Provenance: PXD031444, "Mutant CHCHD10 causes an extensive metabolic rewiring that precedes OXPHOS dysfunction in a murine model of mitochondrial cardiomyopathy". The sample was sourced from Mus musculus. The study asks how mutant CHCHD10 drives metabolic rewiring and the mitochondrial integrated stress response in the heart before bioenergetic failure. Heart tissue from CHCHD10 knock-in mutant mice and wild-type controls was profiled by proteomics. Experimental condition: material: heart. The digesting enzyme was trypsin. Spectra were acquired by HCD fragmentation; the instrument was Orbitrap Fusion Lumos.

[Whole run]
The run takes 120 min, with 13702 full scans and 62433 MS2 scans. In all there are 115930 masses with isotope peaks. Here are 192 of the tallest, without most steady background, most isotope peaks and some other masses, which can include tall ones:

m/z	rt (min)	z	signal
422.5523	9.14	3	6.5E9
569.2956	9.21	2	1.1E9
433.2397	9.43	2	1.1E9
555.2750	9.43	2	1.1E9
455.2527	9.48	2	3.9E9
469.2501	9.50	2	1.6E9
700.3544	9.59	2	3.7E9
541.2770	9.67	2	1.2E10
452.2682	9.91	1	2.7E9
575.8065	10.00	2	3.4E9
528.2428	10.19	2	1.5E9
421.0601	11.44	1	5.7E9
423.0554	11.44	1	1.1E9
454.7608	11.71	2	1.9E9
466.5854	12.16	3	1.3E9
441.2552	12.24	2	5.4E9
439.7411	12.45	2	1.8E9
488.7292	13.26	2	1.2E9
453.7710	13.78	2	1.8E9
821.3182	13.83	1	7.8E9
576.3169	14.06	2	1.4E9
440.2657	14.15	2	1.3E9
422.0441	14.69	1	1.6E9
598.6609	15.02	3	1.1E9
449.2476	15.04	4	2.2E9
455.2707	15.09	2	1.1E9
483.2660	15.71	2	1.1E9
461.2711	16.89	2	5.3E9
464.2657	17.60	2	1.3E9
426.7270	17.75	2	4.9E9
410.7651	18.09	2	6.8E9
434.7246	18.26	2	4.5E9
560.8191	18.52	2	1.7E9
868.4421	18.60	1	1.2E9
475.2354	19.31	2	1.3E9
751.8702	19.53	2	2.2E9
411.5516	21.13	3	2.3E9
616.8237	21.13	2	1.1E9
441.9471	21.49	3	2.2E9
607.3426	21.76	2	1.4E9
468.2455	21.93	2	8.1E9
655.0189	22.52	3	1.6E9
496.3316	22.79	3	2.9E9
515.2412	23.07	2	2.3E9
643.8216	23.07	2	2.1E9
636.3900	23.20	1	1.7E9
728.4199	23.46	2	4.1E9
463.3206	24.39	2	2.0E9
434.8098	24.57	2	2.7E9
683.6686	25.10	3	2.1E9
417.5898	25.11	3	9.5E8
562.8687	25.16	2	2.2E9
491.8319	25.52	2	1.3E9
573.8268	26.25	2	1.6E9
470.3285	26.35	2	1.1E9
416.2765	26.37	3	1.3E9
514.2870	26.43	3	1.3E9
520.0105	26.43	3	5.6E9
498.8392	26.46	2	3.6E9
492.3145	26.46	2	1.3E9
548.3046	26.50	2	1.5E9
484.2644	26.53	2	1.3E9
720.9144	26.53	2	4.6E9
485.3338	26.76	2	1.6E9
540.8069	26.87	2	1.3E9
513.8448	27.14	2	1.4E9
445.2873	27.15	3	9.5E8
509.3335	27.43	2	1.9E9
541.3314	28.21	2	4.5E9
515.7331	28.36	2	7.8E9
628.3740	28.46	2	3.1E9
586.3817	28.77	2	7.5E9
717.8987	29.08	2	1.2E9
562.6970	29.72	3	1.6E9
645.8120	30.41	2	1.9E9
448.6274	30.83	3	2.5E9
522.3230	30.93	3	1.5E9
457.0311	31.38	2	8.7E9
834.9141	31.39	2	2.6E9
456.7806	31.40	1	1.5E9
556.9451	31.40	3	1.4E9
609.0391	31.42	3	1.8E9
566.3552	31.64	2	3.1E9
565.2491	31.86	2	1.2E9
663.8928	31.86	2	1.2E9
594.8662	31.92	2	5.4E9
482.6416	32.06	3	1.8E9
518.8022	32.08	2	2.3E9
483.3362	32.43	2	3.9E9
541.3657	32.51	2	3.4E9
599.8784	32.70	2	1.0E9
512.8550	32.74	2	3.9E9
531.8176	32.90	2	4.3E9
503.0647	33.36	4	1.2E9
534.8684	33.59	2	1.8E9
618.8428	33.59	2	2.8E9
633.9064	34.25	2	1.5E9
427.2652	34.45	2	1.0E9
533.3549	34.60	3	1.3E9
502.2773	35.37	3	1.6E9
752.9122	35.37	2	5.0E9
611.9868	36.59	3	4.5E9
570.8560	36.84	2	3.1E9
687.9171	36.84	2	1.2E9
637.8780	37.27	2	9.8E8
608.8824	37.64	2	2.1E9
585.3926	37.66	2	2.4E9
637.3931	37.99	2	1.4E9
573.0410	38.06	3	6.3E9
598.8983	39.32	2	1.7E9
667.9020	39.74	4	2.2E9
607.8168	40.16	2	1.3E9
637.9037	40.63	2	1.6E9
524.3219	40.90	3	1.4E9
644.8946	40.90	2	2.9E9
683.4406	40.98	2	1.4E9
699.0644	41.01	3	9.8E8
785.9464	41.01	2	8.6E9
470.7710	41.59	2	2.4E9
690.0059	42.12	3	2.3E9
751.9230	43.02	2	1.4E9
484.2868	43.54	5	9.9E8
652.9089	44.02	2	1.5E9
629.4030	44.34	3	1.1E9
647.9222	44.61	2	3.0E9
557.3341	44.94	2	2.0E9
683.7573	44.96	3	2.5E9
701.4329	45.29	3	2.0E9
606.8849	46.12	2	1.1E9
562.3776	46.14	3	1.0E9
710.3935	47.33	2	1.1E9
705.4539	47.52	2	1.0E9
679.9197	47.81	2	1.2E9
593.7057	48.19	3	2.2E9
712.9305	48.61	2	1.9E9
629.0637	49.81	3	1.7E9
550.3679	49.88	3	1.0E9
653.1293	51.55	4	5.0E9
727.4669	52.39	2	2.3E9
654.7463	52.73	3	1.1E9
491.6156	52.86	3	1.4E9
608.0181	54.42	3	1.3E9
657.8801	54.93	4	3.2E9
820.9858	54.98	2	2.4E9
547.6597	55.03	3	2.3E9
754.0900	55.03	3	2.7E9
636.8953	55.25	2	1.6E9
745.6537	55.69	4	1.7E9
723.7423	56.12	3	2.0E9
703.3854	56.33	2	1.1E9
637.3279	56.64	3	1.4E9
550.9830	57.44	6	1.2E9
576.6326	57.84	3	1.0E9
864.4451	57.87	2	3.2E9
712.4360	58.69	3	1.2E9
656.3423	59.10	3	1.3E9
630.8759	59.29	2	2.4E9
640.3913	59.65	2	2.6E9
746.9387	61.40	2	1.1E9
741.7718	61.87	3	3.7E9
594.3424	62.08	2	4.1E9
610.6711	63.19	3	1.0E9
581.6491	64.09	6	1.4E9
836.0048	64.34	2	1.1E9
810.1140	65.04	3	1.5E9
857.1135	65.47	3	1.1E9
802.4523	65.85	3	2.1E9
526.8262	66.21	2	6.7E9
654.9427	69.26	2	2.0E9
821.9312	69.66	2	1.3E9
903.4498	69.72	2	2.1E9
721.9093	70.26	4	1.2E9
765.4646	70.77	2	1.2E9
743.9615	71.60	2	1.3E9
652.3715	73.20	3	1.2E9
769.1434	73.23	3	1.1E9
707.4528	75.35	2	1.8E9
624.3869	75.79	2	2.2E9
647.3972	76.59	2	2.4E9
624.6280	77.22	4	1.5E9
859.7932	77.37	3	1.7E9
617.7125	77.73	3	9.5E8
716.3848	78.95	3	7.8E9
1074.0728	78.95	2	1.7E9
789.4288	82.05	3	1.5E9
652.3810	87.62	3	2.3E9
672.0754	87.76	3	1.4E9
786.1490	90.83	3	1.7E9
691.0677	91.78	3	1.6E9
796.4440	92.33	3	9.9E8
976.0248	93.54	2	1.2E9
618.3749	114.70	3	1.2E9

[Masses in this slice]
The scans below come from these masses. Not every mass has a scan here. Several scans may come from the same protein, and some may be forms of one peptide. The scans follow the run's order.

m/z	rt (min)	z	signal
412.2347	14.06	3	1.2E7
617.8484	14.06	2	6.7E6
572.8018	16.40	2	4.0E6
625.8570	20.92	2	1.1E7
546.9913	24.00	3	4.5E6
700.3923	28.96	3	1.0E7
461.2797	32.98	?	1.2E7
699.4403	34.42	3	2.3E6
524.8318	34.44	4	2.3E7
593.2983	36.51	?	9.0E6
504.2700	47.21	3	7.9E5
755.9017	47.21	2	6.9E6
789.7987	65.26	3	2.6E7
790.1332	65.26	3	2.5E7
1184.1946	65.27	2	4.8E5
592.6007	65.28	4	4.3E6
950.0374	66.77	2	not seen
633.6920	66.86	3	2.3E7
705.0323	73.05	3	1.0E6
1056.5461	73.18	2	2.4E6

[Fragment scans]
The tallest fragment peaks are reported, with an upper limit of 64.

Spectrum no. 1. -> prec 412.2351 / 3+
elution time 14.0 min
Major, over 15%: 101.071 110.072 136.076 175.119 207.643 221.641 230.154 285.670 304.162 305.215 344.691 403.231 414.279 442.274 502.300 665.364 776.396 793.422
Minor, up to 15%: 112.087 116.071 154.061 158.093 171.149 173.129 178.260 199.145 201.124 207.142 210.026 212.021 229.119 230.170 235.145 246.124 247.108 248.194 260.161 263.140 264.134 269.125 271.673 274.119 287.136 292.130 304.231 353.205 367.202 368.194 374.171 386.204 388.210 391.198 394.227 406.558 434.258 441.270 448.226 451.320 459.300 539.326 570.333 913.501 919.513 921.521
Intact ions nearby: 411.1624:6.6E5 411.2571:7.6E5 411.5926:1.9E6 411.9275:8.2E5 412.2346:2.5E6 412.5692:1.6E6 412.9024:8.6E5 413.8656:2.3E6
Annotated peaks: {"442.27": "b1", "175.12": "y1", "502.30": "y4", "414.28": "a1", "665.36": "y5", "403.23": "y3", "110.07": "Imm-H", "305.22": "cleaved tag", "285.67": "b2 2+", "136.08": "Imm-Y", "101.07": "Imm-Q", "221.64": "b1 2+", "776.40": "y6-NH3", "793.42": "y6", "304.16": "y2", "287.14": "y2-NH3", "570.33": "b2", "263.14": "int. YV", "235.15": "int. YV-CO", "386.20": "y3-NH3", "229.12": "int. VE", "158.09": "y1-NH3", "388.21": "y6-H2O 2+", "171.15": "int. VV-CO", "264.13": "int. QY-CO", "201.12": "int. VE-CO", "367.20": "b3 2+", "199.15": "int. VV", "292.13": "int. QY", "112.09": "Imm-R-NH3", "391.20": "int. QYV", "406.56": "precursor-NH3 3+"}
Candidates:
1) [TMTpro]-HQYVVER 99%
Source protein: Titin (Ttn, A2ASS6)

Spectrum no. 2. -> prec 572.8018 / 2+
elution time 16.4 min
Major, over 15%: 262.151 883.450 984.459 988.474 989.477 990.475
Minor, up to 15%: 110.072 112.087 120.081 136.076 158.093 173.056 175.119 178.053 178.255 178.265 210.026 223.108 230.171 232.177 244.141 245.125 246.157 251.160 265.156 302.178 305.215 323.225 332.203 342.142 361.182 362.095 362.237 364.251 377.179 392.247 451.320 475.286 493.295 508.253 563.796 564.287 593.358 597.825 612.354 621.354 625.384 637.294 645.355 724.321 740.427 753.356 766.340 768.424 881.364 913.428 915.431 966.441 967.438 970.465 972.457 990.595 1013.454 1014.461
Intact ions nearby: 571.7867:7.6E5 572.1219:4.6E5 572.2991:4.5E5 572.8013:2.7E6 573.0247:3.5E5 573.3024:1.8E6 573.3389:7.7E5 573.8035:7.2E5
Annotated peaks: {"262.15": "y2", "883.45": "b5", "175.12": "y1", "621.35": "b3", "392.25": "b1", "158.09": "y1-NH3", "305.22": "cleaved tag", "120.08": "Imm-F", "245.13": "y2-NH3", "768.42": "b4", "493.30": "b2", "563.80": "precursor-H2O 2+", "364.25": "a1", "112.09": "Imm-R-NH3", "753.36": "y6", "377.18": "y3", "475.29": "b2-H2O", "740.43": "a4", "593.36": "a3", "244.14": "y2-H2O", "564.29": "precursor-NH3 2+"}
Candidates:
1) [TMTpro]-STQFDSR 99%
Source protein: Titin (Ttn, A2ASS6)

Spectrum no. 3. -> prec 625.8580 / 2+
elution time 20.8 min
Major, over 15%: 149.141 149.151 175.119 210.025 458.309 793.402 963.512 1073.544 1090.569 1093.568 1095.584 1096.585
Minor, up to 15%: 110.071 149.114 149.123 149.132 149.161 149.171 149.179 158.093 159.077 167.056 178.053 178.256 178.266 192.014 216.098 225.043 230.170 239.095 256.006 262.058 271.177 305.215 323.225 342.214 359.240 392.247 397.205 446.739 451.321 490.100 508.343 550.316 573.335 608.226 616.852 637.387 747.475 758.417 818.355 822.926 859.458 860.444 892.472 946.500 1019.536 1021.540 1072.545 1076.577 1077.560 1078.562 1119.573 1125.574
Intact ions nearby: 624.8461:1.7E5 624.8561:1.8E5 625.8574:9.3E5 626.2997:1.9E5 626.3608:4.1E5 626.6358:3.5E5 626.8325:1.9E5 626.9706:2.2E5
Annotated peaks: {"458.31": "y4", "793.40": "b5", "175.12": "y1", "963.51": "b7", "892.47": "b6", "616.85": "precursor-H2O 2+", "305.22": "cleaved tag", "271.18": "y2-NH3", "859.46": "y8", "359.24": "y3", "392.25": "b1", "158.09": "y1-NH3", "758.42": "y7", "342.21": "y3-NH3", "573.34": "y5", "550.32": "b3"}
Candidates:
1) [TMTpro]-STGQDVALR 99%
Source protein: Titin (Ttn, A2ASS6)

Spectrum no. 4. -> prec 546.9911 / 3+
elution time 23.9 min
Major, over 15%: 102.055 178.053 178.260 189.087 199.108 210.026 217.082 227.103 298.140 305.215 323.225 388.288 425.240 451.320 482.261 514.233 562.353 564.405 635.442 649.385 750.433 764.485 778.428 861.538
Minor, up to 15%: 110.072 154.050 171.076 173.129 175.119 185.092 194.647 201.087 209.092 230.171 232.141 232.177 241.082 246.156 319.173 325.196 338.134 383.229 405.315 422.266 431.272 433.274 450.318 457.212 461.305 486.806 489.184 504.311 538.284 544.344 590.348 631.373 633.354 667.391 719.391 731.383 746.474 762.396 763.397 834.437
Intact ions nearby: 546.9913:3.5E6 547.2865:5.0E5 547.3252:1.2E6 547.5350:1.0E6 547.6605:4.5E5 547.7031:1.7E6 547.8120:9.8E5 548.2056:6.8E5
Annotated peaks: {"451.32": "y1", "778.43": "b4", "635.44": "y3", "564.41": "y2", "227.10": "int. EP", "649.39": "b3", "562.35": "int. EK[TMTpro]", "189.09": "a2", "861.54": "y5", "305.22": "cleaved tag", "298.14": "int. PEA", "217.08": "b2", "199.11": "int. EP-CO", "102.06": "Imm-E", "764.49": "y4", "750.43": "a4", "431.27": "y5 2+", "746.47": "y4-H2O", "544.34": "int. EK[TMTpro]-H2O", "201.09": "int. EA", "325.20": "b3 2+", "422.27": "y5-H2O 2+", "631.37": "b3-H2O", "538.28": "b7 2+", "209.09": "int. EP-H2O"}
Candidates:
1) SEK[TMTpro]EPEAIK[TMTpro] 99%
Source protein: Titin (Ttn, A2ASS6)

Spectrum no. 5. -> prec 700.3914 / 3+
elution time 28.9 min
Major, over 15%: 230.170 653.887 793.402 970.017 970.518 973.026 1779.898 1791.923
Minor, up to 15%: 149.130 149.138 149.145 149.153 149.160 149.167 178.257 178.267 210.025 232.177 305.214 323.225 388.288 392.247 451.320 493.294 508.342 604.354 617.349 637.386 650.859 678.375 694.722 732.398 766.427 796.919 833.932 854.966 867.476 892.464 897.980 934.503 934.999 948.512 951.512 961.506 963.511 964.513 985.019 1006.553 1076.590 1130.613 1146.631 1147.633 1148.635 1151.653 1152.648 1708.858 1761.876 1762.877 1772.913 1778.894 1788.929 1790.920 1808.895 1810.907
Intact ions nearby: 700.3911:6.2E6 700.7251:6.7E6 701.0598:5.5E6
Relative to scan 3, this peptide measures about 848.45 Da heavier. Recurring here: scan 3's b1, b5, b6 and b7.
Annotated peaks: {"793.40": "b5", "653.89": "y9 2+", "508.34": "y2", "964.51": "b7 13C", "963.51": "b7", "305.21": "cleaved tag", "637.39": "y3", "392.25": "b1", "867.48": "y5", "451.32": "y1", "892.46": "b6", "493.29": "b2", "678.38": "b4", "694.72": "precursor-NH3 3+", "1006.55": "y6-NH3", "766.43": "y4", "604.35": "y8 2+", "1076.59": "b8"}
Candidates:
1) [TMTpro]-STGQDVALRTEEGK[TMTpro] 99%
Source protein: Titin (Ttn, A2ASS6)

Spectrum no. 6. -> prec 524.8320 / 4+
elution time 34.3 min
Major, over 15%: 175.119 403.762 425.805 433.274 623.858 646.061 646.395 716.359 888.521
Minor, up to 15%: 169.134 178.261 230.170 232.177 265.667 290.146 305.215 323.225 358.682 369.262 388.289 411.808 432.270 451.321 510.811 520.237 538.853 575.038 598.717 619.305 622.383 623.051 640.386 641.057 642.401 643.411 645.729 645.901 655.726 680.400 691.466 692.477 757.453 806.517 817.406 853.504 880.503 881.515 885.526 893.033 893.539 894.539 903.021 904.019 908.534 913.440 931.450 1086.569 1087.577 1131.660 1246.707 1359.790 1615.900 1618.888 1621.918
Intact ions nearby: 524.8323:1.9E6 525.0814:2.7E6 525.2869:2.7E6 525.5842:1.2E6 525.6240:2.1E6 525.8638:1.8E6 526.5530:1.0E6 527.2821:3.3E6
Annotated peaks: {"403.76": "y4 2+", "425.81": "b2 2+", "175.12": "y1", "623.86": "y8 2+", "1246.71": "y8", "645.90": "b6 2+", "538.85": "b4 2+", "369.26": "b1 2+", "510.81": "y6 2+", "575.04": "b7 3+", "305.22": "cleaved tag", "680.40": "y9 2+", "598.72": "b8 3+", "806.52": "y4", "1359.79": "y9"}
Candidates:
1) [TMTpro]-K[TMTpro]IPEVDK[TMTpro]AQR 99%
Source protein: Titin (Ttn, A2ASS6)

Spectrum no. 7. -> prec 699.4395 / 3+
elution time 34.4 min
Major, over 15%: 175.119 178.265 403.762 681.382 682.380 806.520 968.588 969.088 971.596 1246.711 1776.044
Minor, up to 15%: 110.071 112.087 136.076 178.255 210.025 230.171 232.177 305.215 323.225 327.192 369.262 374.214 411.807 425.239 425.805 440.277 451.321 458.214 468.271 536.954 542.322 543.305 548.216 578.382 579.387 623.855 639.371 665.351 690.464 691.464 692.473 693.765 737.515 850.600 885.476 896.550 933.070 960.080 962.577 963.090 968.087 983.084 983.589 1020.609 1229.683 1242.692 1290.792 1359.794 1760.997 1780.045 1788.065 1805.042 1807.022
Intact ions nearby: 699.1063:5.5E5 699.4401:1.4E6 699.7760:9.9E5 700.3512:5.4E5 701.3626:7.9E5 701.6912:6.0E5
Same neutral mass as scan 6, at another charge and at about the same time. Shared peaks include scan 6's b1 2+, b2 2+, y1, y4, y4 2+, y8, y8 2+ and y9.
Annotated peaks: {"1246.71": "y8", "175.12": "y1", "806.52": "y4", "403.76": "y4 2+", "737.52": "b1", "693.77": "precursor-NH3 3+", "1359.79": "y9", "369.26": "b1 2+", "425.81": "b2 2+", "305.22": "cleaved tag", "850.60": "b2", "1229.68": "y8-NH3", "579.39": "b5-H2O 2+", "1020.61": "y6", "1290.79": "b6", "623.86": "y8 2+", "374.21": "y3", "112.09": "Imm-R-NH3"}
Candidates:
1) [TMTpro]-K[TMTpro]IPEVDK[TMTpro]AQR 99%
Source protein: Titin (Ttn, A2ASS6)

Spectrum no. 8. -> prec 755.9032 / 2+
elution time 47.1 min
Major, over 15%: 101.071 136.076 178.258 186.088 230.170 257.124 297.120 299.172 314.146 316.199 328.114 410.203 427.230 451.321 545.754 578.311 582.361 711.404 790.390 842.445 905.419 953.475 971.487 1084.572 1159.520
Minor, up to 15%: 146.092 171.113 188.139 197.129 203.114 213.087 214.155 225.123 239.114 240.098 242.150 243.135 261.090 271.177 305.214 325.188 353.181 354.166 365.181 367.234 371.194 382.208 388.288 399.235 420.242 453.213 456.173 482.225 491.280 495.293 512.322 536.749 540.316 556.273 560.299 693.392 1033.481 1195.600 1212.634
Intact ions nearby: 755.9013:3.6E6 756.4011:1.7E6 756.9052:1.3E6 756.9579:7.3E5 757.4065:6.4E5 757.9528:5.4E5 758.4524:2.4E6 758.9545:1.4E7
Annotated peaks: {"971.49": "y5", "451.32": "y1", "842.45": "y4", "582.36": "y2", "711.40": "y3", "299.17": "b3", "1084.57": "y6", "427.23": "b4", "314.15": "int. GQQ", "101.07": "Imm-Q", "186.09": "int. GQ", "953.48": "y5-H2O", "257.12": "int. QQ", "410.20": "b4-NH3", "305.21": "cleaved tag", "353.18": "int. QIE-H2O", "693.39": "y3-H2O", "214.16": "int. QI-CO", "171.11": "b2", "512.32": "a5", "242.15": "int. QI", "371.19": "int. QIE", "399.24": "a4", "271.18": "a3", "261.09": "int. EM", "243.14": "int. IE", "1212.63": "y7", "540.32": "b5", "1195.60": "y7-NH3", "225.12": "int. IE-H2O"}
Candidates:
1) IGQQIEMEMK[TMTpro] 99%
Source protein: Titin (Ttn, A2ASS6)

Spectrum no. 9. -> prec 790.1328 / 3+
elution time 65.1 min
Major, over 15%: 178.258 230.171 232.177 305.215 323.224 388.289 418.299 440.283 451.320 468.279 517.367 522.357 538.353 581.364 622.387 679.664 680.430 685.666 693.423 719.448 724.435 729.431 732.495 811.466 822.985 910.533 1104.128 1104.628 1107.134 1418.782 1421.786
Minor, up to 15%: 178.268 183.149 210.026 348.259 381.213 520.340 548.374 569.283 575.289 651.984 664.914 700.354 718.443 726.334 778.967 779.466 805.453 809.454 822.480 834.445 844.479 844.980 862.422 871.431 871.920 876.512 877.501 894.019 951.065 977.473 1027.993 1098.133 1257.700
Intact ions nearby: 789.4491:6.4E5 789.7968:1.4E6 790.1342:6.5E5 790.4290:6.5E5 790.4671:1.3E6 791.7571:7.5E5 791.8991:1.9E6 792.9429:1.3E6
Annotated peaks: {"451.32": "y1", "732.50": "int. LVSK[TMTpro]", "305.22": "cleaved tag", "538.35": "y2", "468.28": "b1", "811.47": "y4", "680.43": "b3", "440.28": "a1", "729.43": "b7 2+", "822.99": "b9 2+ 13C", "581.36": "b2", "910.53": "y5", "724.44": "y3", "844.98": "y9 2+ 13C", "779.47": "b8 2+ 13C", "664.91": "b6 2+", "844.48": "y9 2+", "520.34": "y2-H2O", "822.48": "b9 2+", "778.97": "b8 2+", "894.02": "y10 2+"}
Candidates:
1) [TMTpro]-YLVSK[TMTpro]EEVSWSK[TMTpro] via the M+1 peak 99%
Source protein: Titin (Ttn, A2ASS6)

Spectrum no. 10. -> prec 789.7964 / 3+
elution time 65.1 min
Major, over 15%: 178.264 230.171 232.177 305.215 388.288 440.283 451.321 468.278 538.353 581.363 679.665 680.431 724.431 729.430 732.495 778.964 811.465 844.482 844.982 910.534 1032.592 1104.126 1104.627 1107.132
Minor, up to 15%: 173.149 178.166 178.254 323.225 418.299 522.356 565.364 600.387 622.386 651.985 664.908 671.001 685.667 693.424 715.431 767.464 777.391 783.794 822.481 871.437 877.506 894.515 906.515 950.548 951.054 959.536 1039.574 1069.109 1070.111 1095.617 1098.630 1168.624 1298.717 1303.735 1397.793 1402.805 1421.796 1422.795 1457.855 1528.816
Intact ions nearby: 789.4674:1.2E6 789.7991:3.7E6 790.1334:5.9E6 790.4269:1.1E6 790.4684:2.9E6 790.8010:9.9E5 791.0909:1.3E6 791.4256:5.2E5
Annotated peaks: {"581.36": "b2", "811.47": "y4", "468.28": "b1", "538.35": "y2", "451.32": "y1", "680.43": "b3", "305.22": "cleaved tag", "729.43": "b7 2+", "724.43": "y3", "778.96": "b8 2+", "910.53": "y5", "440.28": "a1", "732.50": "int. LVSK[TMTpro]", "844.98": "y9 2+ 13C", "844.48": "y9 2+", "822.48": "b9 2+", "1168.62": "y7", "1039.57": "y6", "664.91": "b6 2+", "767.46": "b4", "600.39": "b5 2+", "783.79": "precursor-H2O 3+", "906.52": "b10-H2O 2+", "1457.86": "b7"}
Candidates:
1) [TMTpro]-YLVSK[TMTpro]EEVSWSK[TMTpro] 99%
Source protein: Titin (Ttn, A2ASS6)

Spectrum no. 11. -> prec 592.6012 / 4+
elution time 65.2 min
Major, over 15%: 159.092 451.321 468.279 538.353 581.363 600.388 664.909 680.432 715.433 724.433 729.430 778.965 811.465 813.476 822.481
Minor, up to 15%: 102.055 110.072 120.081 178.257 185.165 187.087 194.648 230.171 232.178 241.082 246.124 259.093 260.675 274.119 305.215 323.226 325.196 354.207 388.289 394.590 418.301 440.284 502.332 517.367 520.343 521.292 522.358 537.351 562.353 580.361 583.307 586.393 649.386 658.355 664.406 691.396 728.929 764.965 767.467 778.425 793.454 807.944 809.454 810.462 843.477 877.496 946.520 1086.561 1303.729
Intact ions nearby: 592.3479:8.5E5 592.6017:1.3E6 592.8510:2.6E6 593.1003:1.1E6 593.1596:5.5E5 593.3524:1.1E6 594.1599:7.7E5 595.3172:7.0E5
The same neutral mass as scan 10, at another charge and at about the same time. Shared peaks include scan 10's b6 2+, b7 2+, b8 2+, b9 2+, y1, y2, y3 and y4.
Annotated peaks: {"538.35": "y2", "729.43": "b7 2+", "581.36": "b2", "159.09": "Imm-W", "451.32": "y1", "664.91": "b6 2+", "813.48": "b9-H2O 2+", "600.39": "b5 2+", "811.47": "y4", "468.28": "b1", "724.43": "y3", "680.43": "b3", "778.97": "b8 2+", "822.48": "b9 2+", "246.12": "int. SW-CO", "305.22": "cleaved tag", "520.34": "y2-H2O", "778.43": "int. SK[TMTpro]EE", "354.21": "y3-NH3 2+", "274.12": "int. SW", "649.39": "int. SK[TMTpro]E", "259.09": "int. EE", "102.06": "Imm-E", "767.47": "b4", "241.08": "int. EE-H2O", "260.68": "y2-H2O 2+", "562.35": "int. K[TMTpro]E", "793.45": "y4-H2O", "440.28": "a1", "691.40": "int. K[TMTpro]EE"}
Candidates:
1) [TMTpro]-YLVSK[TMTpro]EEVSWSK[TMTpro] 99%
Source protein: Titin (Ttn, A2ASS6)

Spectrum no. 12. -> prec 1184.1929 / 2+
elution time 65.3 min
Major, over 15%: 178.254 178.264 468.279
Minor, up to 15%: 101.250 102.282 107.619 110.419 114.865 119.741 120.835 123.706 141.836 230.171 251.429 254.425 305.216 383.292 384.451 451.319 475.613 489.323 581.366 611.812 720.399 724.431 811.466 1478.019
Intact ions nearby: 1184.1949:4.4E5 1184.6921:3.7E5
The same neutral mass as scan 10, in a different charge state and at about the same time. Shared peaks include that scan's b1, b2, y1, y3 and y4.
Annotated peaks: {"468.28": "b1", "811.47": "y4", "724.43": "y3", "581.37": "b2", "451.32": "y1", "305.22": "cleaved tag"}
Candidates:
1) [TMTpro]-YLVSK[TMTpro]EEVSWSK[TMTpro] 90%
Source protein: Titin (Ttn, A2ASS6)

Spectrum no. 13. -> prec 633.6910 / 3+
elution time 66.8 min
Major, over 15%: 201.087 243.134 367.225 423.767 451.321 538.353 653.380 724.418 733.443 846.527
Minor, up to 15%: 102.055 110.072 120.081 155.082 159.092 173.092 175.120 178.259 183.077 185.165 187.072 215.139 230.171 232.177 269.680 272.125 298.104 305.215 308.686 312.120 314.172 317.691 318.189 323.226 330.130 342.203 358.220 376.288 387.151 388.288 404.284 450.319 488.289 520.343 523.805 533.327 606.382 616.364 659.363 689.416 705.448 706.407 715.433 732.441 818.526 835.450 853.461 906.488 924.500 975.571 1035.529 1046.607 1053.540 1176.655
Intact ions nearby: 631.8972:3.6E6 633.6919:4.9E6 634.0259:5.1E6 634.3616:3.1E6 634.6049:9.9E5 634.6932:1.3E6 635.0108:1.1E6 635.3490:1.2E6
Annotated peaks: {"733.44": "b4", "538.35": "y2", "653.38": "y3", "451.32": "y1", "846.53": "b5", "724.42": "y4", "243.13": "int. IE", "201.09": "int. EA", "975.57": "b6", "616.36": "b3-H2O", "715.43": "b4-H2O", "533.33": "b2", "404.28": "b1", "102.06": "Imm-E", "853.46": "y5", "173.09": "int. EA-CO", "183.08": "int. EA-H2O", "305.22": "cleaved tag", "705.45": "a4", "924.50": "y6", "312.12": "int. EAE-H2O", "835.45": "y5-H2O", "314.17": "int. IEA", "1046.61": "b7", "330.13": "int. EAE", "215.14": "int. IE-CO", "706.41": "y4-H2O", "318.19": "y3-H2O 2+", "1053.54": "y7", "520.34": "y2-H2O", "272.13": "int. AEA", "376.29": "a1", "187.07": "int. AD", "269.68": "y2 2+", "606.38": "a3", "1035.53": "y7-H2O", "387.15": "int. AEAD", "906.49": "y6-H2O", "342.20": "int. VIE"}
Candidates:
1) [TMTpro]-VETVIEAEADSK[TMTpro] 99%
Source protein: Titin (Ttn, A2ASS6)

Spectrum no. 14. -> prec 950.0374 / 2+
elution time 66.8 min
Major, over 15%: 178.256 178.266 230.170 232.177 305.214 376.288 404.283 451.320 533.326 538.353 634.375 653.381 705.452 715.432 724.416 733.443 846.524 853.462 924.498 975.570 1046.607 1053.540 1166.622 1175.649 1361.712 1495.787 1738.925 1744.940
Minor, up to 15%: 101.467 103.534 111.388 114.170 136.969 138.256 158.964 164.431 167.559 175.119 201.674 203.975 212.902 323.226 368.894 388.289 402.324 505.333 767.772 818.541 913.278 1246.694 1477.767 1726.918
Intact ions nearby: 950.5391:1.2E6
Same neutral mass as scan 13, in a different charge state and at about the same time. Recurring here: scan 13's b7, y1, y2, y3, y4, y5, y6 and y7.
Annotated peaks: {"404.28": "b1", "538.35": "y2", "634.38": "b3", "733.44": "b4", "533.33": "b2", "975.57": "b6", "846.52": "b5", "305.21": "cleaved tag", "924.50": "y6", "1053.54": "y7", "451.32": "y1", "376.29": "a1", "1175.65": "b8", "724.42": "y4", "1166.62": "y8", "1046.61": "b7", "853.46": "y5", "715.43": "b4-H2O", "653.38": "y3", "1361.71": "b10", "705.45": "a4", "1495.79": "y11", "505.33": "a2", "1477.77": "y11-H2O", "1246.69": "b9"}
Candidates:
1) [TMTpro]-VETVIEAEADSK[TMTpro] 99%
Source protein: Titin (Ttn, A2ASS6)

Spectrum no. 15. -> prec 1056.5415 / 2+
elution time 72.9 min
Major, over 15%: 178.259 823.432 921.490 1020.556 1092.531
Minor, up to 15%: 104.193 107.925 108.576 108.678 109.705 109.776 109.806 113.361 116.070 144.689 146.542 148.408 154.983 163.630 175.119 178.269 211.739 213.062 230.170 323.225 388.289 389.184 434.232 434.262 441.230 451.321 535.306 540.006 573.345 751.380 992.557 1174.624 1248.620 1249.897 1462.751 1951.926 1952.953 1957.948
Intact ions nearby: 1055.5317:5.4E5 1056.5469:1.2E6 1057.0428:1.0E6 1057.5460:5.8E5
Annotated peaks: {"823.43": "y7", "1092.53": "y10", "921.49": "b6", "1020.56": "b7", "1248.62": "y12", "175.12": "y1", "751.38": "b4", "434.26": "b1", "434.23": "y4", "992.56": "a7", "1462.75": "y14", "1174.62": "b9", "535.31": "a2"}
Candidates:
1) [TMTpro]-EESTLGVPGDFLETSAR 99%
Source protein: Titin (Ttn, A2ASS6)

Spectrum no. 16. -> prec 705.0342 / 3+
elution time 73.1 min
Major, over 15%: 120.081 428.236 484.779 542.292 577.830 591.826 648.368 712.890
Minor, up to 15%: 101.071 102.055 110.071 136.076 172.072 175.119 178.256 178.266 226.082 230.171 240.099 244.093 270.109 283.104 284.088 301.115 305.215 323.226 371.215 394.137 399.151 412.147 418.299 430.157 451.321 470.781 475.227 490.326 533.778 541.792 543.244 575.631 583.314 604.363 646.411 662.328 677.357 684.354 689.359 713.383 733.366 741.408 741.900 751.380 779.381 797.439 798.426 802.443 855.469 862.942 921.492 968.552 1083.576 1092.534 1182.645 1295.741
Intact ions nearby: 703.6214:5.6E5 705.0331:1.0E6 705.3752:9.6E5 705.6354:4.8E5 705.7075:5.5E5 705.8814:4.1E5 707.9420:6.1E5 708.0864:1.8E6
Annotated peaks: {"120.08": "Imm-F", "1092.53": "y10", "921.49": "b6", "102.06": "Imm-E", "305.22": "cleaved tag", "751.38": "b4", "175.12": "y1", "733.37": "b4-H2O"}
Candidates:
1) [TMTpro]-EESTLGVPGDFLETSAR via the M+1 peak 45%
Source protein: Titin (Ttn, A2ASS6), if the peptide is right

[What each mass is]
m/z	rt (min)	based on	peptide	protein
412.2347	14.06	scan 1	[TMTpro]-HQYVVER	Ttn
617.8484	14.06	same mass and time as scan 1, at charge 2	[TMTpro]-HQYVVER	Ttn
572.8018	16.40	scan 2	[TMTpro]-STQFDSR	Ttn
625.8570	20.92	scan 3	[TMTpro]-STGQDVALR	Ttn
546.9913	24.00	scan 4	SEK[TMTpro]EPEAIK[TMTpro]	Ttn
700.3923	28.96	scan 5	[TMTpro]-STGQDVALRTEEGK[TMTpro]	Ttn
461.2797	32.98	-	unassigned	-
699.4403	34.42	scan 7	[TMTpro]-K[TMTpro]IPEVDK[TMTpro]AQR	Ttn
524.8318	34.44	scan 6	[TMTpro]-K[TMTpro]IPEVDK[TMTpro]AQR	Ttn
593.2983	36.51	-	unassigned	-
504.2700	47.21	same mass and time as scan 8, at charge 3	IGQQIEMEMK[TMTpro]	Ttn
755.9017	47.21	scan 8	IGQQIEMEMK[TMTpro]	Ttn
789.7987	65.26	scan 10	[TMTpro]-YLVSK[TMTpro]EEVSWSK[TMTpro]	Ttn
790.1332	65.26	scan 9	[TMTpro]-YLVSK[TMTpro]EEVSWSK[TMTpro] via the M+1 peak	Ttn
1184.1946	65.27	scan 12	[TMTpro]-YLVSK[TMTpro]EEVSWSK[TMTpro]	Ttn
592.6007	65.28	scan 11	[TMTpro]-YLVSK[TMTpro]EEVSWSK[TMTpro]	Ttn
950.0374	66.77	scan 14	[TMTpro]-VETVIEAEADSK[TMTpro]	Ttn
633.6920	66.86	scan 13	[TMTpro]-VETVIEAEADSK[TMTpro]	Ttn
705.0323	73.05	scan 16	[TMTpro]-EESTLGVPGDFLETSAR via the M+1 peak (only a guess)	Ttn, if the peptide is right
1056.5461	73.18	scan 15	[TMTpro]-EESTLGVPGDFLETSAR	Ttn

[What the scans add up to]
- Scans 1, 2, 3, 4, 5, 6, 7, 8, 9, 10, 11, 12, 13, 14 and 15: 10 peptides of Titin (Ttn, A2ASS6). These scans cover residues 3200-3206, 3450-3459, 3497-3503, 3729-3745, 3915-3924, 3977-3990, 4023-4031 and 4180-4203 of its 35213 residues. Scan 16 may belong here too.